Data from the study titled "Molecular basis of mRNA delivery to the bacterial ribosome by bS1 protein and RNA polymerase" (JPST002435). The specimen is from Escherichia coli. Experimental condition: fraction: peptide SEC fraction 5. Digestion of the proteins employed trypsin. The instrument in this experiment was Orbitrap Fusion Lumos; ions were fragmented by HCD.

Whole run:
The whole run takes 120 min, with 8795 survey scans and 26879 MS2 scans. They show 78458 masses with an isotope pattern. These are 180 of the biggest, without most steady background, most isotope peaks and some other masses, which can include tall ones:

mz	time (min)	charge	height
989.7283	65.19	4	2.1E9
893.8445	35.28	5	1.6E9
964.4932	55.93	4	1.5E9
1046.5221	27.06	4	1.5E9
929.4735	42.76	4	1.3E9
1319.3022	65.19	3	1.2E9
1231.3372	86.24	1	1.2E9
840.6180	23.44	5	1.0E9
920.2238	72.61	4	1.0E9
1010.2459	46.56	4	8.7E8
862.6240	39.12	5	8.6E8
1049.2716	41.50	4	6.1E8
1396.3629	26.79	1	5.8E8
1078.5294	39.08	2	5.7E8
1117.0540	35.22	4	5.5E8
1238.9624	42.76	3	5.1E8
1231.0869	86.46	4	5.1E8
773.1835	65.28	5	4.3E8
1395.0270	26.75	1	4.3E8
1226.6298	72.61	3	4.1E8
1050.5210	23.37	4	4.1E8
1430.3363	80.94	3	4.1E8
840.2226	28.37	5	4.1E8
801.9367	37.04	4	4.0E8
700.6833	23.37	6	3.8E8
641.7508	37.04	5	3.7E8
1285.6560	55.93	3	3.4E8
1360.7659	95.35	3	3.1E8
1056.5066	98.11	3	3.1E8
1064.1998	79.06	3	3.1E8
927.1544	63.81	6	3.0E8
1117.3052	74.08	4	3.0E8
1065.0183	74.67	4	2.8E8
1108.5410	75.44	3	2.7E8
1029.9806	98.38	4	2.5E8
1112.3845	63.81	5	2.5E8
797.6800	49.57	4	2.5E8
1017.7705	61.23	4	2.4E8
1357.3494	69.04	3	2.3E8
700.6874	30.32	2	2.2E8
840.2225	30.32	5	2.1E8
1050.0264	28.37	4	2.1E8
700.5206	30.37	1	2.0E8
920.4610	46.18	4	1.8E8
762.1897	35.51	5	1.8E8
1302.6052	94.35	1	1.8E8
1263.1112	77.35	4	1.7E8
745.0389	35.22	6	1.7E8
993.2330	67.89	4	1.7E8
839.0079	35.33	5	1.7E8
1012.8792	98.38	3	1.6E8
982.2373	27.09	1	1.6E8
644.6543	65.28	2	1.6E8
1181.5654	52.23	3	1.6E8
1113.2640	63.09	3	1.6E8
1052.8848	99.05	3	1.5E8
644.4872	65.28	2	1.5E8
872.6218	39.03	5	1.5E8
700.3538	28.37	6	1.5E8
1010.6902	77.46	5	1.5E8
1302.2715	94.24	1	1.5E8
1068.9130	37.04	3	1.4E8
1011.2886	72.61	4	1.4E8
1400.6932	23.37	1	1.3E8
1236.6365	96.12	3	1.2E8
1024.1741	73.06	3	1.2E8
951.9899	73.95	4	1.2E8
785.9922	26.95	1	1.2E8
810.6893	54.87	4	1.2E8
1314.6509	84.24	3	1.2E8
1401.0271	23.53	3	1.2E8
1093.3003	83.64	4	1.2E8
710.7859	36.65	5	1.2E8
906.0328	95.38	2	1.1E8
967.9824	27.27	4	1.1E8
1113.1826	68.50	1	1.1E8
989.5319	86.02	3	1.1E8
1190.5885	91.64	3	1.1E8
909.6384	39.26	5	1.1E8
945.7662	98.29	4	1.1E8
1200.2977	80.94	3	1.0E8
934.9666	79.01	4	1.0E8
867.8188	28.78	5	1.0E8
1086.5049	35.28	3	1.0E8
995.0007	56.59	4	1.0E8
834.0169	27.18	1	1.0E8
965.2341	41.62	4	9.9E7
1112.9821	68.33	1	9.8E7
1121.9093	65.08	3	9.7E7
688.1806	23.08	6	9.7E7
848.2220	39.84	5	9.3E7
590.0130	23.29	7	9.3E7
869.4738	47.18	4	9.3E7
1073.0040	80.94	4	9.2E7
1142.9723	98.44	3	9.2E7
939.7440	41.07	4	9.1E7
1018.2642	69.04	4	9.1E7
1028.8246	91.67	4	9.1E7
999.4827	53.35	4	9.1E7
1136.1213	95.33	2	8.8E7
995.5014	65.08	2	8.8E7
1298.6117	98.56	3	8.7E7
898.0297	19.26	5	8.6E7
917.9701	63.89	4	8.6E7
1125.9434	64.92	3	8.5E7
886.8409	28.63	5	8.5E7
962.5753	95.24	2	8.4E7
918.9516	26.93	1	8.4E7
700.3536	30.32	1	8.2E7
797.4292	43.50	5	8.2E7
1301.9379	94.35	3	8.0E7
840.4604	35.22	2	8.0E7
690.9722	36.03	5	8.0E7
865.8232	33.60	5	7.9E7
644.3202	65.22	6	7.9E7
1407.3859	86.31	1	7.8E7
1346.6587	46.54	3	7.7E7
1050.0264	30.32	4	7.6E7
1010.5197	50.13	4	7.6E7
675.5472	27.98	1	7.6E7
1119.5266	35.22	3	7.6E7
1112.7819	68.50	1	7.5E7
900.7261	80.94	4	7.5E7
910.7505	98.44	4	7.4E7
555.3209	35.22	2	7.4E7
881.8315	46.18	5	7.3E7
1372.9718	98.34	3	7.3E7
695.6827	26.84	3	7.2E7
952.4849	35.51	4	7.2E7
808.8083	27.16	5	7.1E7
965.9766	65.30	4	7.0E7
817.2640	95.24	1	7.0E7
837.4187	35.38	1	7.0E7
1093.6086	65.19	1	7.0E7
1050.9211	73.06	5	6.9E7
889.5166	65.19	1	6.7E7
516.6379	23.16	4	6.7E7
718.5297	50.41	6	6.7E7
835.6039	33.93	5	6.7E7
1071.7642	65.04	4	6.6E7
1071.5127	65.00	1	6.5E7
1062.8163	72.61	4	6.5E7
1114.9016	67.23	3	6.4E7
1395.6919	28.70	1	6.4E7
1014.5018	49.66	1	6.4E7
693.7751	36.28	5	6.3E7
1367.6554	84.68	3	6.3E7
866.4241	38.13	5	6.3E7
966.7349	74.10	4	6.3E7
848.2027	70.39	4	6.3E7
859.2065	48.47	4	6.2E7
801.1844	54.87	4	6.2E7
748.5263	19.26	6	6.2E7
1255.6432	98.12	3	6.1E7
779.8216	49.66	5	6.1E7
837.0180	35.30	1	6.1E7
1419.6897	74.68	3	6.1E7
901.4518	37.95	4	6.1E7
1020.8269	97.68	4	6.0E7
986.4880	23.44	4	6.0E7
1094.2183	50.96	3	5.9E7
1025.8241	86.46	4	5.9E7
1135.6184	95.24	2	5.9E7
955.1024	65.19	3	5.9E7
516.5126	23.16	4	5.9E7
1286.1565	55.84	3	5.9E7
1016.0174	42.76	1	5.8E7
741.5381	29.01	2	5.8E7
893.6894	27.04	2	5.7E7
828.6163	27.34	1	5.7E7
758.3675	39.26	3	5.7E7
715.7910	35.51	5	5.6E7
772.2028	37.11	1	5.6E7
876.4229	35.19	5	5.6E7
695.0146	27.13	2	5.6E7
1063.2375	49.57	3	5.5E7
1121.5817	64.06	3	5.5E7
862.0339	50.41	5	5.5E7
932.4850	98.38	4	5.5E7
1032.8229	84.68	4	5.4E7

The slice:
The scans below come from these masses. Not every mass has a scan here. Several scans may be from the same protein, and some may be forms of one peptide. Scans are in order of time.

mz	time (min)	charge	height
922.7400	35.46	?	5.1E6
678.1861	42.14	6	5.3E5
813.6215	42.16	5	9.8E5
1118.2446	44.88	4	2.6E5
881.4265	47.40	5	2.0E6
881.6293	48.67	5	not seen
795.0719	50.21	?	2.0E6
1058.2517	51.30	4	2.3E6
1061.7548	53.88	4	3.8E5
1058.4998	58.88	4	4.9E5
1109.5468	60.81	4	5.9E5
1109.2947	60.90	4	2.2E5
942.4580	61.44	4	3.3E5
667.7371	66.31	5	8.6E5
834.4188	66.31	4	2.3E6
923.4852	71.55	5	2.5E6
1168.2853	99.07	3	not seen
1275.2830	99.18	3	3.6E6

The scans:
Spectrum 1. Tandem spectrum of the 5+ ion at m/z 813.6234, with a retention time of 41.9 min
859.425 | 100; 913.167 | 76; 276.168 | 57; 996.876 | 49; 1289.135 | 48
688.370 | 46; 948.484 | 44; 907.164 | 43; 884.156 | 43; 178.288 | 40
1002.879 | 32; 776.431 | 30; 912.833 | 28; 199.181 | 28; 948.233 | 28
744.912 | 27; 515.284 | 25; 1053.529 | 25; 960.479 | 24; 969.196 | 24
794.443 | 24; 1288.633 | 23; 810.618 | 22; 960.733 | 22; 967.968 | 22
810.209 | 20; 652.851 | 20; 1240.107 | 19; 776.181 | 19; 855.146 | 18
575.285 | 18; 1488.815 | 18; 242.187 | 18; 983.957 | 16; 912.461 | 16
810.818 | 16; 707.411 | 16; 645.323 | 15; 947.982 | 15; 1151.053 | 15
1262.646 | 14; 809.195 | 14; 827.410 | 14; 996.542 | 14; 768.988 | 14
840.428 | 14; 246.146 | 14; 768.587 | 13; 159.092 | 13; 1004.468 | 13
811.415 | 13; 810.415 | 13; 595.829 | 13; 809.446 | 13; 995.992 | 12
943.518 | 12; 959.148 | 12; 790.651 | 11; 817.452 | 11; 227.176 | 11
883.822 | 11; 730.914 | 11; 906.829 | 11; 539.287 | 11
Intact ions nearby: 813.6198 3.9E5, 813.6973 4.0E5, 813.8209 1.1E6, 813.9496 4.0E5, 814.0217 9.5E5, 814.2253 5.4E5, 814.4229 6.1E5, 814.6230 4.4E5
Peak identities:
y2 +TR	276.168
y8	1004.468
y15^2	960.479
y16^2 +A	995.992
y20^2	1240.107
y21^2 +P	1288.633
y21^3	859.425
b2 +LL	227.176
b8^2	539.287
b9^2 +I	595.829
b10^2 +N	652.851
b11^2 +A	688.370
b12 +L	1488.815
b12^2	744.912
a2	199.181
parent-NH3^5	810.209
Imm-W	159.092
parent-NH3^5 isotope	810.415
parent-NH3^5 2nd isotope	810.618
parent-NH3^5 3rd isotope	810.818
y21^2 isotope	1289.135
Best candidate: LLWLNHHYINALPPEYVATHLQWHIEQENIDTR (prob. 0.90)
Protein: Glutamate--tRNA ligase (gltX, Q8XBN2)

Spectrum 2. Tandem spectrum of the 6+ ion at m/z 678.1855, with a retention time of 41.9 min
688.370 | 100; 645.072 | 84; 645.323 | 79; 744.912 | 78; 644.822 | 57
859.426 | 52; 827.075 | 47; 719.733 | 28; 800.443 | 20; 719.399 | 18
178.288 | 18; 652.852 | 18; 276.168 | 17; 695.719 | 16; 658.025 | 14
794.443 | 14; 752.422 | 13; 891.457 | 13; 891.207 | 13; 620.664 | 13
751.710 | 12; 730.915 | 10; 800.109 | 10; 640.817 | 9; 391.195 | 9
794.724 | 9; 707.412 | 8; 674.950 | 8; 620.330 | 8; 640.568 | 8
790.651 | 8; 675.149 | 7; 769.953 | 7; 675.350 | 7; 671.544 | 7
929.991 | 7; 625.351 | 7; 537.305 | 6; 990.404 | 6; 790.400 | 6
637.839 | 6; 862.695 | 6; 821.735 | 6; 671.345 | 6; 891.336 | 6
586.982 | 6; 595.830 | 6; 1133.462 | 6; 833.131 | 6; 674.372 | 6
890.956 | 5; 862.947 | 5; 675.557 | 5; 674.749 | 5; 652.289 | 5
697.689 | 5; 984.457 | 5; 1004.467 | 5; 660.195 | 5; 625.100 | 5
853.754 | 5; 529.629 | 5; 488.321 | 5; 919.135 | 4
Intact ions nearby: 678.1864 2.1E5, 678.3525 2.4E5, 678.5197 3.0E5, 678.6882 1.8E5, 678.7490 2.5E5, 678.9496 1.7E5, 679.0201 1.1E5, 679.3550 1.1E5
The same neutral mass as scan 1, at another charge and at about the same time. Shared peaks include scan 1's b9^2, b10^2, b11^2, b12^2, y2, y8 and y21^3.
Peak identities:
y2 +TR	276.168
y3 +D	391.195
y8	1004.467
y18^3	751.710
y19^3 +E	794.724
y20^3 +P	827.075
y21^3 +P	859.426
b9^2	595.830
b10^2 +N	652.852
b11^2 +A	688.370
b12^2 +L	744.912
parent-NH3^6	675.350
Best candidate: LLWLNHHYINALPPEYVATHLQWHIEQENIDTR (prob. 0.90)
Protein: Glutamate--tRNA ligase (gltX, Q8XBN2)

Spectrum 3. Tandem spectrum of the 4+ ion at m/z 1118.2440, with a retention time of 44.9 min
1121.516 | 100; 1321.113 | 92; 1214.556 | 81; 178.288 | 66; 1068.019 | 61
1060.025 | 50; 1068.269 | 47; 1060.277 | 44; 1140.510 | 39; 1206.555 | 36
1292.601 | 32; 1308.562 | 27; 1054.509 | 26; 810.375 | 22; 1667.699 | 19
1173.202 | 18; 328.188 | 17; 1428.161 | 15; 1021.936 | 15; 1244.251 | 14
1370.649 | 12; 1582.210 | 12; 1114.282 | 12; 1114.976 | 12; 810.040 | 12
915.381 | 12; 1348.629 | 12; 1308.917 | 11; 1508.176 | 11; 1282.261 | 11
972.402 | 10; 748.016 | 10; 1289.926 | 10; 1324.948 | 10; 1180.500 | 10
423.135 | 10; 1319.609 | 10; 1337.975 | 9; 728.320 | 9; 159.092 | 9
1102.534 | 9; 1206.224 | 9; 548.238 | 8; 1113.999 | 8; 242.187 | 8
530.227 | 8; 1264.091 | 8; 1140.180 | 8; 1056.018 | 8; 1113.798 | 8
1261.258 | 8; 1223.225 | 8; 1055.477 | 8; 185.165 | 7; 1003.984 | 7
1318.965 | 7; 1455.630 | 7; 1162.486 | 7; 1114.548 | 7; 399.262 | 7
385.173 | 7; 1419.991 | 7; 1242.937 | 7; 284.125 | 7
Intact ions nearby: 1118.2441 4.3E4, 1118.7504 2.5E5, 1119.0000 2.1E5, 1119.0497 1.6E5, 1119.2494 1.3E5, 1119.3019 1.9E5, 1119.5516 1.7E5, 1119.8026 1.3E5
Peak identities:
y14	1667.699
y20^2	1121.516
y20^3	748.016
y21^2 +W	1214.556
y21^3	810.040
y22^2 +V	1264.091
y23^2 +G	1292.601
y24^2 +G	1321.113
y25^2 +V	1370.649
y26^2 +D	1428.161
y27^2 +C[Carbamidomethyl]	1508.176
b3 +GPE	284.125
b4 +T	385.173
b5 +Y	548.238
b11	1180.500
b12 +Q	1308.562
b13 +F	1455.630
b5-H2O	530.227
b11-H2O	1162.486
parent-NH3^4	1113.999
FC[Carbamidomethyl]D internal	423.135
Imm-W	159.092
y21^3 isotope	810.375
Best candidate: GPETYGNC[Carbamidomethyl]STLQFC[Carbamidomethyl]DVGGVWPVAIGHPC[Carbamidomethyl]YGC[Carbamidomethyl]NEEGIGFHK (prob. 0.90)
Protein: Hydrogenase-2 small chain (hybO, P69743)

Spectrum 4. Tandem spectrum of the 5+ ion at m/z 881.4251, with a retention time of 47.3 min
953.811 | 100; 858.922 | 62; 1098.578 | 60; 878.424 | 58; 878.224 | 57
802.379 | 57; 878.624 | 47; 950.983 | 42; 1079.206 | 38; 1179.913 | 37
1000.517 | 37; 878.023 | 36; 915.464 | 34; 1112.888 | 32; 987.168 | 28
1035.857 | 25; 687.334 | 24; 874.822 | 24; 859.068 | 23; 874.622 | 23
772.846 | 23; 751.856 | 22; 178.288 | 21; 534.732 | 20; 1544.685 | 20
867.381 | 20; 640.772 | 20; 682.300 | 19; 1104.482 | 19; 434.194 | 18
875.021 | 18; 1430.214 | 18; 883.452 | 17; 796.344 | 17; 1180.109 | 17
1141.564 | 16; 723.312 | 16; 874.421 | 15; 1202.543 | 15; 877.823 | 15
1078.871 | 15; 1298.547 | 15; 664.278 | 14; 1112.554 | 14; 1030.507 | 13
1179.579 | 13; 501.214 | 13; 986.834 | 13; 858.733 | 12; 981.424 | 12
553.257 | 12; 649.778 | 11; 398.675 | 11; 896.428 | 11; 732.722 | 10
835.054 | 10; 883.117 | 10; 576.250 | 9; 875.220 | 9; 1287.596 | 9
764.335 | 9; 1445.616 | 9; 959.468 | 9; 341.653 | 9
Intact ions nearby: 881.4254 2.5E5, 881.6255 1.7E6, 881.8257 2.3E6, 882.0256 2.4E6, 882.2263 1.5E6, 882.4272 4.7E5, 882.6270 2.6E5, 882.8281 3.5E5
Peak identities:
y11^2	687.334
y12^2 +E	751.856
y13^2 +T	802.379
y14^2 +I	858.922
y15^2 +L	915.464
y16^2 +A	950.983
y17^2 +V	1000.517
y19^2 +PV	1098.578
y19^3	732.722
y20^2 +Y	1180.109
y22^3 +C[Carbamidomethyl]K	883.117
y24^2 +PD	1430.214
y24^3	953.811
y25^3 +V	986.834
y26^3 +F	1035.857
y27^3 +E	1078.871
y28^3 +T	1112.554
y29^3 +S	1141.564
y30^3 +N	1179.579
b5	553.257
b6 +E	682.300
b6^2	341.653
b7 +N	796.344
b7^2	398.675
b8 +A	867.381
b8^2	434.194
b9 +N	981.424
b10^2 +S	534.732
b12 +TE	1298.547
b12^2	649.778
b13 +F	1445.616
b13^2	723.312
b14 +V	1544.685
b14^2	772.846
b19^2	1104.482
b21^2 +PV	1202.543
b22^3 +V	835.054
b23^2 +A	1287.596
b23^3	858.733
b24^3 +L	896.428
b11-H2O^2	576.250
b12-H2O^2	640.772
b14-NH3^2	764.335
parent-H2O^5	877.823
parent-NH3^5	878.023
PDC[Carbamidomethyl]K internal	501.214
PDC[Carbamidomethyl]KY internal	664.278
b23^3 isotope	859.068
parent-NH3^5 isotope	878.224
parent-NH3^5 2nd isotope	878.424
parent-NH3^5 3rd isotope	878.624
y22^3 isotope	883.452
y25^3 isotope	987.168
y27^3 isotope	1079.206
y28^3 isotope	1112.888
y30^3 isotope	1179.913
Best candidate: HVANMENANSTEFVPDC[Carbamidomethyl]KYPVVALITEWRDENGNVEVR (prob. 0.99)
Protein: CTP synthase (pyrG, P0A7E7)

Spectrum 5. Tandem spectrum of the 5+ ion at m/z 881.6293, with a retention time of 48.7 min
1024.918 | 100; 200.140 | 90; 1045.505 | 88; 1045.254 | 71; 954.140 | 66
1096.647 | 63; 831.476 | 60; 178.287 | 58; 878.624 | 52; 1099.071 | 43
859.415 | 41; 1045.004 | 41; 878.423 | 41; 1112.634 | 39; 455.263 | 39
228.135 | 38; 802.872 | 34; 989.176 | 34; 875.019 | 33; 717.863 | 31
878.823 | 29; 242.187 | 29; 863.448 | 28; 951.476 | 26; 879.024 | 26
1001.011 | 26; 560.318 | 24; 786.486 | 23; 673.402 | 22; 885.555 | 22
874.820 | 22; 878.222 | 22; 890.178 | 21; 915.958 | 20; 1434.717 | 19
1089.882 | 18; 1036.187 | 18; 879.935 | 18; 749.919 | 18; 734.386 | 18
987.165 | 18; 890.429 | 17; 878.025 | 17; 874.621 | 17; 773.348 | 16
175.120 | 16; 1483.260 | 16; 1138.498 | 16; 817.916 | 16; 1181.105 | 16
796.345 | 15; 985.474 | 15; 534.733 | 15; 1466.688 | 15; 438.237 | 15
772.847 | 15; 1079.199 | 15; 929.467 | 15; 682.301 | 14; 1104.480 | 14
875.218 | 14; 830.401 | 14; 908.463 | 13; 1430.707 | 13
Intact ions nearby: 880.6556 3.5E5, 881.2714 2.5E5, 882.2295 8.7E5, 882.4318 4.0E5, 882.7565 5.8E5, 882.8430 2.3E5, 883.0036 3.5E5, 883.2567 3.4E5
Compared with scan 4, the neutral mass is about 1.02 Da heavier. Recurring here: that scan's b6, b7, b10^2, b14^2 and b19^2. Moved by the same mass, divided by the ion's charge: scan 4's y13^2 to 802.872, y14^2 to 859.415, y15^2 to 915.958, y16^2 to 951.476, y17^2 to 1001.011.
Peak identities:
y1 +R	175.120
y13^2	802.872
y14^2 +I	859.415
y15^2 +L	915.958
y16^2 +A	951.476
y17^2 +V	1001.011
y19^2 +PV	1099.071
y24^2	1430.707
y24^3	954.140
y25^3 +V	987.165
y26^3 +F	1036.187
y27^3 +E	1079.199
b6	682.301
b7 +N	796.345
b10^2 +ANS	534.733
b14^2	772.847
b19^2	1104.480
parent-H2O^5	878.025
parent-NH3^5	878.222
b14^2 isotope	773.348
parent-NH3^5 isotope	878.423
parent-NH3^5 2nd isotope	878.624
parent-NH3^5 3rd isotope	878.823
Best candidate: HVANMENANSTEFVPDC[Carbamidomethyl]KYPVVALITEWRDEN[Deamidated]GNVEVR (prob. 0.55); or HVANMENANSTEFVPDC[Carbamidomethyl]KYPVVALITEWRDENGN[Deamidated]VEVR (prob. 0.15)
Protein: CTP synthase (pyrG, P0A7E7), if the peptide is right

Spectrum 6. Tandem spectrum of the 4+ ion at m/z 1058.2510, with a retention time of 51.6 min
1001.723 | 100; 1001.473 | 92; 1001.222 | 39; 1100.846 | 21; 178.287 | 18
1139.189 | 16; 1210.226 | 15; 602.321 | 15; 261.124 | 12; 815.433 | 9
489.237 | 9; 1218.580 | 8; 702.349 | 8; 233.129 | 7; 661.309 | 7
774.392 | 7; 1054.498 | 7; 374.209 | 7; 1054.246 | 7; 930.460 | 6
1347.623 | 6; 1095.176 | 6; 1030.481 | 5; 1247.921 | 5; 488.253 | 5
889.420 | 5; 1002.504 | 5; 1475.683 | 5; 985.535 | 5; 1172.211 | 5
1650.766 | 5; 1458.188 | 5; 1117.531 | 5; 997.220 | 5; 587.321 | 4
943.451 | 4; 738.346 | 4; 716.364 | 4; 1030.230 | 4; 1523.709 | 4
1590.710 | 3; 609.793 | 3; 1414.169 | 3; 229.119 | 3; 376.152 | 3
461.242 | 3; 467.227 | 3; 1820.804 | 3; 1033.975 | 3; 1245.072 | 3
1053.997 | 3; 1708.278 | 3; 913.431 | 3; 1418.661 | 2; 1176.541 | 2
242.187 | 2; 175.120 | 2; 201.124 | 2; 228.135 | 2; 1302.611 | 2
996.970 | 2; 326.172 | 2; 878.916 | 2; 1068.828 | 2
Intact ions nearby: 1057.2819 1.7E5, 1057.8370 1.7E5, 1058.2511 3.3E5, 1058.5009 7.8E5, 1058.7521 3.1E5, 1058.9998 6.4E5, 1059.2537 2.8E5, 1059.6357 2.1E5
Peak identities:
y1 +R	175.120
y3 +YE	467.227
y5 +GH	661.309
y6 +L	774.392
y7 +D	889.420
y8 +L	1002.504
y9 +D	1117.531
y10 +T	1218.580
y10^2	609.793
y11 +E	1347.623
y12 +A	1418.661
y13 +G	1475.683
y13^2	738.346
y14 +D	1590.710
y16 +TE	1820.804
y18^2 +FV	1033.975
y21^2 +GEV	1176.541
y22^2 +H	1245.072
y25^2 +PIQ	1414.169
y30^2	1650.766
y30^3	1100.846
y31^2 +D	1708.278
y31^3	1139.189
y32^3 +V	1172.211
y33^3 +N	1210.226
y34^3 +I	1247.921
y36^4 +PY	1001.222
b2 +LD	229.119
b3 +P	326.172
b4 +Y	489.237
b5 +I	602.321
b6 +N	716.364
b7 +V	815.433
b8 +D	930.460
b8-NH3	913.431
a2	201.124
a4	461.242
parent-NH3^4	1053.997
PYI internal	374.209
DPY internal	376.152
PYIN internal	488.253
PYINV internal	587.321
PYINVD internal	702.349
y36^4 isotope	1001.473
y36^4 2nd isotope	1001.723
parent-NH3^4 isotope	1054.246
parent-NH3^4 2nd isotope	1054.498
Best candidate: LDPYINVDPGTMSPIQHGEVFVTEDGAETDLDLGHYER (prob. 0.99)
Protein: CTP synthase (pyrG, P0A7E7)

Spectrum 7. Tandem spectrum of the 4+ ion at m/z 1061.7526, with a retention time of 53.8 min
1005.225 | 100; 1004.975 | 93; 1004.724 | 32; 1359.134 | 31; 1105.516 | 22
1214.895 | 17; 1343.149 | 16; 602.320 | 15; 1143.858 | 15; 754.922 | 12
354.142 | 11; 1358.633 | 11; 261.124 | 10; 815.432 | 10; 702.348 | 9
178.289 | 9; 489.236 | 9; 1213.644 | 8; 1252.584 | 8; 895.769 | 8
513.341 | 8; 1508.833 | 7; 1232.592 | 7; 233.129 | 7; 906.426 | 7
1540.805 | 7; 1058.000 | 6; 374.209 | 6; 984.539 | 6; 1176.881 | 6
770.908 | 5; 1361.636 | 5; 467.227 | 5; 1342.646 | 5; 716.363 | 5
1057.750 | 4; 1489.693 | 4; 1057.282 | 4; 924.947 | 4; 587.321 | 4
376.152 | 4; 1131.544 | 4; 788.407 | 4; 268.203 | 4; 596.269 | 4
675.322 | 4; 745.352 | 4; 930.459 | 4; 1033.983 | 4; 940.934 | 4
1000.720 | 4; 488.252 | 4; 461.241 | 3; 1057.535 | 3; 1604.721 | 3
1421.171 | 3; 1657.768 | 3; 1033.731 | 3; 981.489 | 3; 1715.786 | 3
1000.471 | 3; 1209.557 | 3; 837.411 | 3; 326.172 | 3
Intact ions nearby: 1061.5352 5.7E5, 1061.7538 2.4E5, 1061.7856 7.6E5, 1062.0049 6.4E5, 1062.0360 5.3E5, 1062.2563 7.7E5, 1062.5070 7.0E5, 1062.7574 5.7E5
Peak identities: -
Best candidate: unknown

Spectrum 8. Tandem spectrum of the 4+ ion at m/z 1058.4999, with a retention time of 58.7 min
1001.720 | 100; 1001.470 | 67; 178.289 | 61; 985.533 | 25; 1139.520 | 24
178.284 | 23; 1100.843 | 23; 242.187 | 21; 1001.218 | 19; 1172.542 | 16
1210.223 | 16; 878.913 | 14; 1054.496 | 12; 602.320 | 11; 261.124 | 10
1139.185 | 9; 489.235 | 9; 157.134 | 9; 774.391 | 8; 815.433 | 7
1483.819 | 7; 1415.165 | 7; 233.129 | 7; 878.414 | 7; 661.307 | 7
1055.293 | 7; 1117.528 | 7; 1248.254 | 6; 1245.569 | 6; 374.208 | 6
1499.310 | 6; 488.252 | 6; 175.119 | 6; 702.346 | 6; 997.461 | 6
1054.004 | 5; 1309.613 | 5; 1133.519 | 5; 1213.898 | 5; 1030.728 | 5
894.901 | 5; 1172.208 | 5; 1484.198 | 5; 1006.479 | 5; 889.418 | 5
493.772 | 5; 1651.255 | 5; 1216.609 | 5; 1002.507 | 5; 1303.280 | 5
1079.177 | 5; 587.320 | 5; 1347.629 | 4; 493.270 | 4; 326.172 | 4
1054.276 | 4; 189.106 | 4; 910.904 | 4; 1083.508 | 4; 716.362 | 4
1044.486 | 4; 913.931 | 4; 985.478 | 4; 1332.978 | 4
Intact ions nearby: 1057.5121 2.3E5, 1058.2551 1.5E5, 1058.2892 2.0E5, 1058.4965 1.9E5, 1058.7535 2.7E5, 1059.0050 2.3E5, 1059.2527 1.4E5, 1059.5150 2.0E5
Peak identities:
y1 +R	175.119
y5	661.307
y6 +L	774.391
y7 +D	889.418
y8 +L	1002.507
y9 +D	1117.528
y11 +ET	1347.629
y16^2	910.904
y19^2 +VFV	1083.508
y30^3	1100.843
y31^3 +D	1139.185
y32^3 +V	1172.208
y33^3 +N	1210.223
y36^4 +PYI	1001.218
b3 +LDP	326.172
b4 +Y	489.235
b5 +I	602.320
b6 +N	716.362
b7 +V	815.433
b36^3	1309.613
y8-NH3	985.478
y20-NH3^2	1139.520
PYI internal	374.208
PYIN internal	488.252
PYINV internal	587.320
PYINVD internal	702.346
y36^4 isotope	1001.470
y36^4 2nd isotope	1001.720
y32^3 isotope	1172.542
Best candidate: LDPYINVDPGTMSPIQHGEVFVTEDGAETDLDLGHYER picked at isotope +1 (prob. 0.80); or LDPYINVDPGTMSPIQ[Deamidated]HGEVFVTEDGAETDLDLGHYER (prob. 0.05)
Protein: CTP synthase (pyrG, P0A7E7)

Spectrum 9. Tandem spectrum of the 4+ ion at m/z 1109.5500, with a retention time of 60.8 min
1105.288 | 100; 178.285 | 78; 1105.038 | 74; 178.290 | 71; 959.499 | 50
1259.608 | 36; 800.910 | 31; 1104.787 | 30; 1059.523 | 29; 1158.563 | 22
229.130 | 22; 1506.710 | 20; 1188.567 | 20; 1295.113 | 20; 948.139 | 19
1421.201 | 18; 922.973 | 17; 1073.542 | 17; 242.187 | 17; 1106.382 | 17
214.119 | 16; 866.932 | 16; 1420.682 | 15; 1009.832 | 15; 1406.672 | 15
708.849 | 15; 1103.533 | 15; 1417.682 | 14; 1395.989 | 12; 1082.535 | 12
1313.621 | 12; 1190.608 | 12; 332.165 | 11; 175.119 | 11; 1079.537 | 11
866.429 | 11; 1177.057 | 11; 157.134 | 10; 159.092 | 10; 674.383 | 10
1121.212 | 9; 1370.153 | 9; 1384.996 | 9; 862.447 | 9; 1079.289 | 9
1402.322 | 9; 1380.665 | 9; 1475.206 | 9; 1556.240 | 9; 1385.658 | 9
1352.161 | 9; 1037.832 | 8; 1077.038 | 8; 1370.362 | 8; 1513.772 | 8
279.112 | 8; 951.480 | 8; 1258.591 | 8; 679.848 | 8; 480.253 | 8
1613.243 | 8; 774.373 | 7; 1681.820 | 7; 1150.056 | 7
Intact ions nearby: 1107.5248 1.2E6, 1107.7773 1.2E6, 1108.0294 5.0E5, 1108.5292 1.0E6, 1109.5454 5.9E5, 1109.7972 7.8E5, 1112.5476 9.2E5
Peak identities:
y1 +R	175.119
y6	674.383
y8 +GM	862.447
y9 +P	959.499
y9^2	480.253
y10 +N	1073.542
y11 +D	1188.567
y12 +A	1259.608
y13 +F	1406.672
y20^2	1158.563
y23^2 +GSE	1295.113
b11^2	679.848
b13^2 +LE	800.910
b14^2 +M	866.429
b15^2 +L	922.973
b16^2 +G	951.480
b18^2 +SE	1059.523
b24^2	1421.201
b25^3 +W	1009.832
b27^3 +FA	1082.535
y20-NH3^2	1150.056
a2	157.134
parent-NH3^4	1104.787
Imm-W	159.092
b14^2 isotope	866.932
parent-NH3^4 isotope	1105.038
parent-NH3^4 2nd isotope	1105.288
Best candidate: ALPEWHRPEELLEMLGSEPQKQNQWFADNPGMSELGLR picked at isotope +2 (prob. 0.90)
Protein: Type I restriction enzyme EcoKI endonuclease subunit (hsdR, P08956)

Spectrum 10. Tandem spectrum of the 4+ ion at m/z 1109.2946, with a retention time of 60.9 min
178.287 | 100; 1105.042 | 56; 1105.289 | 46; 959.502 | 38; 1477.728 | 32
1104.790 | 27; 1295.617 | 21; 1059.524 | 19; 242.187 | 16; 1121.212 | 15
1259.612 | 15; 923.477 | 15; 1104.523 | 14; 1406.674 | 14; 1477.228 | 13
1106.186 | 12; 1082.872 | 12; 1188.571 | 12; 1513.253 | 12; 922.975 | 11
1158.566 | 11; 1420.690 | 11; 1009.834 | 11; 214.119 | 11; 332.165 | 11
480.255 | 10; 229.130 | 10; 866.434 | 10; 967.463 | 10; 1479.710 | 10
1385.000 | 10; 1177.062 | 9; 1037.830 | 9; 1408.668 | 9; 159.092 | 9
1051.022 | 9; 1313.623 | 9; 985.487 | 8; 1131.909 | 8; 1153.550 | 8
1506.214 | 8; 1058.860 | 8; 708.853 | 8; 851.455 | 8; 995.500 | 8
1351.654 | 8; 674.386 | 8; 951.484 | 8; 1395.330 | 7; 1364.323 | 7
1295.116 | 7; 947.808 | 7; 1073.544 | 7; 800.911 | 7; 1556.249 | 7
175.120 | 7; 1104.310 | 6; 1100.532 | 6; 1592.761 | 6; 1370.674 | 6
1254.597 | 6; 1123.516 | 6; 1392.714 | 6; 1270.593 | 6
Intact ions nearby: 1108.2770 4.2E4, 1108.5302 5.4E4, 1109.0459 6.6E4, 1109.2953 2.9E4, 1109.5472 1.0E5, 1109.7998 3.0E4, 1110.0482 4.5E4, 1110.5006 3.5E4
Peak identities:
y1 +R	175.120
y6	674.386
y9 +PGM	959.502
y9^2	480.255
y10 +N	1073.544
y11 +D	1188.571
y12 +A	1259.612
y13 +F	1406.674
y14 +W	1592.761
y20^2	1158.566
y23^2 +GSE	1295.116
y24^2 +L	1351.654
b13^2	800.911
b14^2 +M	866.434
b15^2 +L	922.975
b16^2 +G	951.484
b18^2 +SE	1059.524
b24^3	947.808
b25^3 +W	1009.834
b26^3 +F	1058.860
y25-NH3^2	1408.668
parent-NH3^4	1104.790
Imm-W	159.092
b15^2 isotope	923.477
parent-NH3^4 isotope	1105.042
parent-NH3^4 2nd isotope	1105.289
y23^2 isotope	1295.617
Best candidate: ALPEWHRPEELLEMLGSEPQKQNQWFADNPGMSELGLR picked at isotope +1 (prob. 0.90)
Protein: Type I restriction enzyme EcoKI endonuclease subunit (hsdR, P08956)

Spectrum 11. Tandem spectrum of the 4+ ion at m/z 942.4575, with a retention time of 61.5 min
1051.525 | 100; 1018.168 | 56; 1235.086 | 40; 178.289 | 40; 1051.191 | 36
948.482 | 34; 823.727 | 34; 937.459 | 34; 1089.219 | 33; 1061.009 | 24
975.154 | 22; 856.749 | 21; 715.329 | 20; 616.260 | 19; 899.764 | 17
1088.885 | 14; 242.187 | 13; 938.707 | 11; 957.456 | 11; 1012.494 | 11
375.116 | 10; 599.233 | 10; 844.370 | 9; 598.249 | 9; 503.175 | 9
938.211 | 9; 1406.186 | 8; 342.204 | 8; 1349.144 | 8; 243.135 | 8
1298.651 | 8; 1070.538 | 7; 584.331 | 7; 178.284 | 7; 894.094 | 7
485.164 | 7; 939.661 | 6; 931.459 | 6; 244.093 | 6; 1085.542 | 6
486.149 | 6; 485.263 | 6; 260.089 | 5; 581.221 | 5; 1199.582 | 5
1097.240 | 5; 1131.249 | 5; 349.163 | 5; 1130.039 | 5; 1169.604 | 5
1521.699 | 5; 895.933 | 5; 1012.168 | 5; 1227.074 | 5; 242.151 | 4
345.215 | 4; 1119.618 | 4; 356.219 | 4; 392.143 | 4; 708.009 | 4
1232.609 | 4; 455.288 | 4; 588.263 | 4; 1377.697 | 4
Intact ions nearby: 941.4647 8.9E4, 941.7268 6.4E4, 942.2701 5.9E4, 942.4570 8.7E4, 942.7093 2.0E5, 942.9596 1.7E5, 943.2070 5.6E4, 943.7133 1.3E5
Peak identities:
y8	948.482
y9 +H	1085.542
y10 +F	1232.609
y17^2	1061.009
y20^2 +PNH	1235.086
y20^3	823.727
y21^3 +V	856.749
y22^2 +E	1349.144
y22^3	899.764
y23^3 +I	937.459
y24^3 +I	975.154
y25^3 +E	1018.168
y26^3 +V	1051.191
y27^3 +L	1088.885
b3 +SGD	260.089
b4 +D	375.116
b5 +Q	503.175
b6 +L	616.260
b7 +V	715.329
b8 +E	844.370
b9 +I	957.456
b10 +I	1070.538
b11 +E	1199.582
b12 +V	1298.651
y8-NH3	931.459
b5-H2O	485.164
b5-NH3	486.149
b6-H2O	598.249
b6-NH3	599.233
b13-H2O	1377.697
a6	588.263
QL internal	242.151
EI internal	243.135
DQ internal	244.093
LVE internal	342.204
PNH internal	349.163
EII internal	356.219
LVEI internal	455.288
EIIE internal	485.263
y26^3 isotope	1051.525
y27^3 isotope	1089.219
Best candidate: SGDDQLVEIIEVPNHPWFVAC[Carbamidomethyl]QFHPE[Methyl]FTSTPR (prob. 0.35)
Protein: CTP synthase (pyrG, P0A7E7), if the peptide is right

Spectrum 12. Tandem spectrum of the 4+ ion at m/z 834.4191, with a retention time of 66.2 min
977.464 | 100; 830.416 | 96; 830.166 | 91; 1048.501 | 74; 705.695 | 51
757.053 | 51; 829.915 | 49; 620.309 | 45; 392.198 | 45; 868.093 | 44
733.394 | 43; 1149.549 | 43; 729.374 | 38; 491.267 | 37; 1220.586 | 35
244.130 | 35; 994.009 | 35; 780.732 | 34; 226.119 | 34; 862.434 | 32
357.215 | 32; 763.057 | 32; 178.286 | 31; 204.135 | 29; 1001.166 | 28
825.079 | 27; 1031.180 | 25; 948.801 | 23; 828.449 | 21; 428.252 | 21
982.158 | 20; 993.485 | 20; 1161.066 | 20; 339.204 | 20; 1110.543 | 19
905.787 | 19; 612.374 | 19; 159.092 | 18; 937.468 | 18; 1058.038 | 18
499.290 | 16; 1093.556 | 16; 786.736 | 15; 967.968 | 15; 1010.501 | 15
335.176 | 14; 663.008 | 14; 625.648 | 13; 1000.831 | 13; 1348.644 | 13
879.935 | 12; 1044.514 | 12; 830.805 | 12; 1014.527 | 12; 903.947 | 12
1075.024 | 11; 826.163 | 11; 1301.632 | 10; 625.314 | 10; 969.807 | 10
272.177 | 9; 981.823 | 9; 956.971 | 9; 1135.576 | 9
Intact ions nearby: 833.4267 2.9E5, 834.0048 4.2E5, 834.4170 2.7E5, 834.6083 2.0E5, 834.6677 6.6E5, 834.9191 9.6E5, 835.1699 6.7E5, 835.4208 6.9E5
Peak identities:
y2 +GK	204.135
y3 +M	335.176
y4 +G	392.198
y5 +V	491.267
y6 +E	620.309
y7 +L	733.394
y8 +E	862.434
y9 +D	977.464
y10 +A	1048.501
y11 +T	1149.549
y12 +A	1220.586
y13 +Q	1348.644
y17^2	903.947
y19^2 +NV	1010.501
y20^2 +E	1075.024
y21^2 +A	1110.543
y22^2 +T	1161.066
y27^3	969.807
y28^3 +A	993.485
y29^3 +L	1031.180
b2 +DK	244.130
b3 +L	357.215
b4 +A	428.252
b5 +A	499.290
b6 +I	612.374
b8 +TD	828.449
b9 +W	1014.527
b17^2	937.468
b17^3	625.314
b18^2 +I	994.009
b18^3	663.008
b19^2 +Q	1058.038
b19^3	705.695
b20^2 +A	1093.556
b20^3	729.374
b21^3 +T	763.057
b22^3 +A	786.736
b23^3 +D	825.079
b24^2 +E	1301.632
b24^3	868.093
b25^3 +L	905.787
b26^3 +E	948.801
b27^3 +V	981.823
b28^3 +G	1000.831
b29^3 +M	1044.514
b2-H2O	226.119
b3-H2O	339.204
b21-NH3^2	1135.576
parent-H2O^4	829.915
parent-NH3^4	830.166
Imm-W	159.092
b17^3 isotope	625.648
parent-NH3^4 isotope	830.416
b27^3 isotope	982.158
b28^3 isotope	1001.166
Best candidate: DKLAAITDWTAENVHHAIQATADELEVGMGK (prob. 0.99)
Protein: Glutamate--tRNA ligase (gltX, Q8XBN2)

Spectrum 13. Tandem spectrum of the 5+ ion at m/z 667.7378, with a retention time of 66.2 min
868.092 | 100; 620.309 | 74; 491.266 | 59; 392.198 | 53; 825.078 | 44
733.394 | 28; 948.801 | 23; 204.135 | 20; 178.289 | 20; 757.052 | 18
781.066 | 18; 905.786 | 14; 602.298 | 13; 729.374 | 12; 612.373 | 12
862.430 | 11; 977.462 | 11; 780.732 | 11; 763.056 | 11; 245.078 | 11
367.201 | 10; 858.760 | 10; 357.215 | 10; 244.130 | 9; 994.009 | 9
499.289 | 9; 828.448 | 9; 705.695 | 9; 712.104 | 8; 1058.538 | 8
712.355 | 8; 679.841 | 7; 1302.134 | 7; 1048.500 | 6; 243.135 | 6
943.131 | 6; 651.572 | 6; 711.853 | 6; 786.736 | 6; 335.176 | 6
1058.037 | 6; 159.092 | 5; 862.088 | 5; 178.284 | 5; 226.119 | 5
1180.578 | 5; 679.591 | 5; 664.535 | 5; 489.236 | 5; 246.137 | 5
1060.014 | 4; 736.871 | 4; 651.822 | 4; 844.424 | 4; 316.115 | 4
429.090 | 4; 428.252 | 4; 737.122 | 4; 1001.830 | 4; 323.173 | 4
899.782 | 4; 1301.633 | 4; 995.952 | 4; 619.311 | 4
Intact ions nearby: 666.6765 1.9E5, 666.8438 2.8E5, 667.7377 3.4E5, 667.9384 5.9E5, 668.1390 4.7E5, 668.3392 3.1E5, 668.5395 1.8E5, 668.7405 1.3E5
The same neutral mass as scan 12, in a different charge state and at about the same time. Shared peaks include that scan's y3, y4, y5, y6, y7, y8, y9 and y10.
Peak identities:
y2 +GK	204.135
y3 +M	335.176
y4 +G	392.198
y5 +V	491.266
y5^2	246.137
y6 +E	620.309
y7 +L	733.394
y7^2	367.201
y8 +E	862.430
y9 +D	977.462
y9^2	489.236
y10 +A	1048.500
b2 +DK	244.130
b3 +L	357.215
b4 +A	428.252
b5 +A	499.289
b6 +I	612.373
b8 +TD	828.448
b18^2	994.009
b19^2 +Q	1058.037
b19^3	705.695
b20^3 +A	729.374
b21^3 +T	763.056
b22^3 +A	786.736
b23^3 +D	825.078
b24^2 +E	1301.633
b24^3	868.092
b25^3 +L	905.786
b26^3 +E	948.801
y6-H2O	602.298
y8-H2O	844.424
b2-H2O	226.119
EL internal	243.135
DE internal	245.078
ADE internal	316.115
Imm-W	159.092
b19^2 isotope	1058.538
b24^2 isotope	1302.134
Best candidate: DKLAAITDWTAENVHHAIQATADELEVGMGK (prob. 0.99)
Protein: Glutamate--tRNA ligase (gltX, Q8XBN2)

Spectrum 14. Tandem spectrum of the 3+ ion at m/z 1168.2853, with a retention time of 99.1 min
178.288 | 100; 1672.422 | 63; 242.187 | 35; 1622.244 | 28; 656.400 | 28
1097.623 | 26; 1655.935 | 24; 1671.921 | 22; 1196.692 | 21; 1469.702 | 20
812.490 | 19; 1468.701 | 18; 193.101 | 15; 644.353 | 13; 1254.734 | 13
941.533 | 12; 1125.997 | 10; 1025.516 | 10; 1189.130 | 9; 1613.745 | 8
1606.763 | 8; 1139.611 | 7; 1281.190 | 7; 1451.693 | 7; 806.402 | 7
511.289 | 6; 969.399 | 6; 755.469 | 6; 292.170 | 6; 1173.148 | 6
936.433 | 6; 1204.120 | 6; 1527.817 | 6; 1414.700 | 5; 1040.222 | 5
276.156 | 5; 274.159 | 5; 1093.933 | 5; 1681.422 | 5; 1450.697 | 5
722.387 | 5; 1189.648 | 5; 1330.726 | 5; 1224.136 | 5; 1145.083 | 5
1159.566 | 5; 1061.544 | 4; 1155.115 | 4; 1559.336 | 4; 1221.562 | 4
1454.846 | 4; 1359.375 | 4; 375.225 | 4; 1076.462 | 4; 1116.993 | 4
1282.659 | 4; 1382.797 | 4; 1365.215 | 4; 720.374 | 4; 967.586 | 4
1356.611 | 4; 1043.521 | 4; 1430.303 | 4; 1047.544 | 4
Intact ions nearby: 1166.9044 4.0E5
Peak identities:
y2 +EK	276.156
y3 +V	375.225
y6 +PAL	656.400
y7 +V	755.469
y8 +G	812.490
y9 +E	941.533
y11 +GV	1097.623
y12 +V	1196.692
y14 +SV	1382.797
b8	936.433
b13	1468.701
b13-H2O	1450.697
PLATQ internal	511.289
b13-H2O isotope	1451.693
b13 isotope	1469.702
Best candidate: VLDLFC[Carbamidomethyl]GMGNFTLPLATQAASVVGVEGVPALVEK (prob. 0.90)
Protein: 23S rRNA (uracil(1939)-C(5))-methyltransferase RlmD (rlmD, Q8XED8)

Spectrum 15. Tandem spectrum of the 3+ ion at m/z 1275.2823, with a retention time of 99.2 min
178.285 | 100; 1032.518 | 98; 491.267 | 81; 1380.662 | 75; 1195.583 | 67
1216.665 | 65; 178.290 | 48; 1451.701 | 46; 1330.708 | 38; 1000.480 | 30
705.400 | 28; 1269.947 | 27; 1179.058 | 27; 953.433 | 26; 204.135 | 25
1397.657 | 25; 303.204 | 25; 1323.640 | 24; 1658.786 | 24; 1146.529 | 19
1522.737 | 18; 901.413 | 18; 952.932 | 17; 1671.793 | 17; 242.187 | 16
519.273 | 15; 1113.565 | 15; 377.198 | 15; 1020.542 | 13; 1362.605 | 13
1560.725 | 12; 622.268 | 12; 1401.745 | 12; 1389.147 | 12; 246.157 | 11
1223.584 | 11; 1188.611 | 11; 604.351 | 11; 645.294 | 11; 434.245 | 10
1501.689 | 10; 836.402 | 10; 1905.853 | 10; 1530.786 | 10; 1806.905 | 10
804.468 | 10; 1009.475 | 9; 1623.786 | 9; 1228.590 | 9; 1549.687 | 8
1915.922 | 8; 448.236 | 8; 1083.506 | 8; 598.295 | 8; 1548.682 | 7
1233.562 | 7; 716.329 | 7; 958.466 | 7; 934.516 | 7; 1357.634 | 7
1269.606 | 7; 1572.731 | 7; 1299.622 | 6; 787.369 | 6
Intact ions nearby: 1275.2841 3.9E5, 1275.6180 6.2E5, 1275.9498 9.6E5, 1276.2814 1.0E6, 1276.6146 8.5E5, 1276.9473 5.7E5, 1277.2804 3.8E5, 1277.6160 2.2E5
Peak identities:
y2 +GK	204.135
y3 +V	303.204
y4 +M	434.245
y5 +G	491.267
y6 +I	604.351
y7 +T	705.400
y8 +V	804.468
y10 +SE	1020.542
y12 +PV	1216.665
y13 +N	1330.708
y14 +A	1401.745
y15 +E	1530.786
y17 +FE	1806.905
b5	622.268
b10	1146.529
b11 +S	1233.562
b12 +E	1362.605
b13 +W	1548.682
parent-NH3^3	1269.606
parent-NH3^3 isotope	1269.947
b13 isotope	1549.687
Best candidate: FSLNC[Carbamidomethyl]PEANLSEWEQVIFEEANPVSEVTIGMVGK (prob. 0.99)
Protein: CTP synthase (pyrG, P0A7E7)
Further peaks fit a co-eluting peptide: AEVMDVANAVLDGTDAVMLSAETAAGQYPSETVAAMAR, 3+, precursor 1275.94. Ions: y2 246.157, y3 377.198, y4 448.236, y5 519.273, b6 645.294, b7 716.329, b9 901.413, b10 1000.480, y10 1032.518, b11 1113.565, y11 1195.583, b12 1228.590, y12 1323.640, y13 1380.662, y14 1451.701, b15 1501.689, y15 1522.737, b16 1572.731, y16 1623.786, b17 1671.793, b19 1915.922

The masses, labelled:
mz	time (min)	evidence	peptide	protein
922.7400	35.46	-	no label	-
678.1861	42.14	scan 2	LLWLNHHYINALPPEYVATHLQWHIEQENIDTR	gltX
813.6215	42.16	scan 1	LLWLNHHYINALPPEYVATHLQWHIEQENIDTR	gltX
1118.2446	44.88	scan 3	GPETYGNC[Carbamidomethyl]STLQFC[Carbamidomethyl]DVGGVWPVAIGHPC[Carbamidomethyl]YGC[Carbamidomethyl]NEEGIGFHK	hybO
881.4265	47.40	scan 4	HVANMENANSTEFVPDC[Carbamidomethyl]KYPVVALITEWRDENGNVEVR	pyrG
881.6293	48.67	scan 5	HVANMENANSTEFVPDC[Carbamidomethyl]KYPVVALITEWRDEN[Deamidated]GNVEVR (uncertain)	pyrG, if the peptide is right
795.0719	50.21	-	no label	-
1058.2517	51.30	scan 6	LDPYINVDPGTMSPIQHGEVFVTEDGAETDLDLGHYER	pyrG
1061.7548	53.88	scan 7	no label	-
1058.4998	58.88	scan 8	LDPYINVDPGTMSPIQHGEVFVTEDGAETDLDLGHYER picked at isotope +1 (uncertain)	pyrG
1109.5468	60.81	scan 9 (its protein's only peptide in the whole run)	ALPEWHRPEELLEMLGSEPQKQNQWFADNPGMSELGLR picked at isotope +2	hsdR (rests on one peptide)
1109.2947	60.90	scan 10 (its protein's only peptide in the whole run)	ALPEWHRPEELLEMLGSEPQKQNQWFADNPGMSELGLR picked at isotope +1	hsdR (rests on one peptide)
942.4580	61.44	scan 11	SGDDQLVEIIEVPNHPWFVAC[Carbamidomethyl]QFHPE[Methyl]FTSTPR (only a guess)	pyrG, if the peptide is right
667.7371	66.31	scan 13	DKLAAITDWTAENVHHAIQATADELEVGMGK	gltX
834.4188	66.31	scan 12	DKLAAITDWTAENVHHAIQATADELEVGMGK	gltX
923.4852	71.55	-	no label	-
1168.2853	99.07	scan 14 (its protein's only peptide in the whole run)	VLDLFC[Carbamidomethyl]GMGNFTLPLATQAASVVGVEGVPALVEK	rlmD (rests on one peptide)
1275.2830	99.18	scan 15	FSLNC[Carbamidomethyl]PEANLSEWEQVIFEEANPVSEVTIGMVGK	pyrG

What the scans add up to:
- Scans 1, 2, 12 and 13: 2 peptides of Glutamate--tRNA ligase (gltX, Q8XBN2). These scans cover residues 303-335 and 393-423 of its 471 residues.
- Scans 4, 6, 8 and 15: 3 peptides of CTP synthase (pyrG, P0A7E7). These scans cover residues 41-78, 264-297 and 392-429 of its 545 residues. Scans 5 and 11 may belong here too.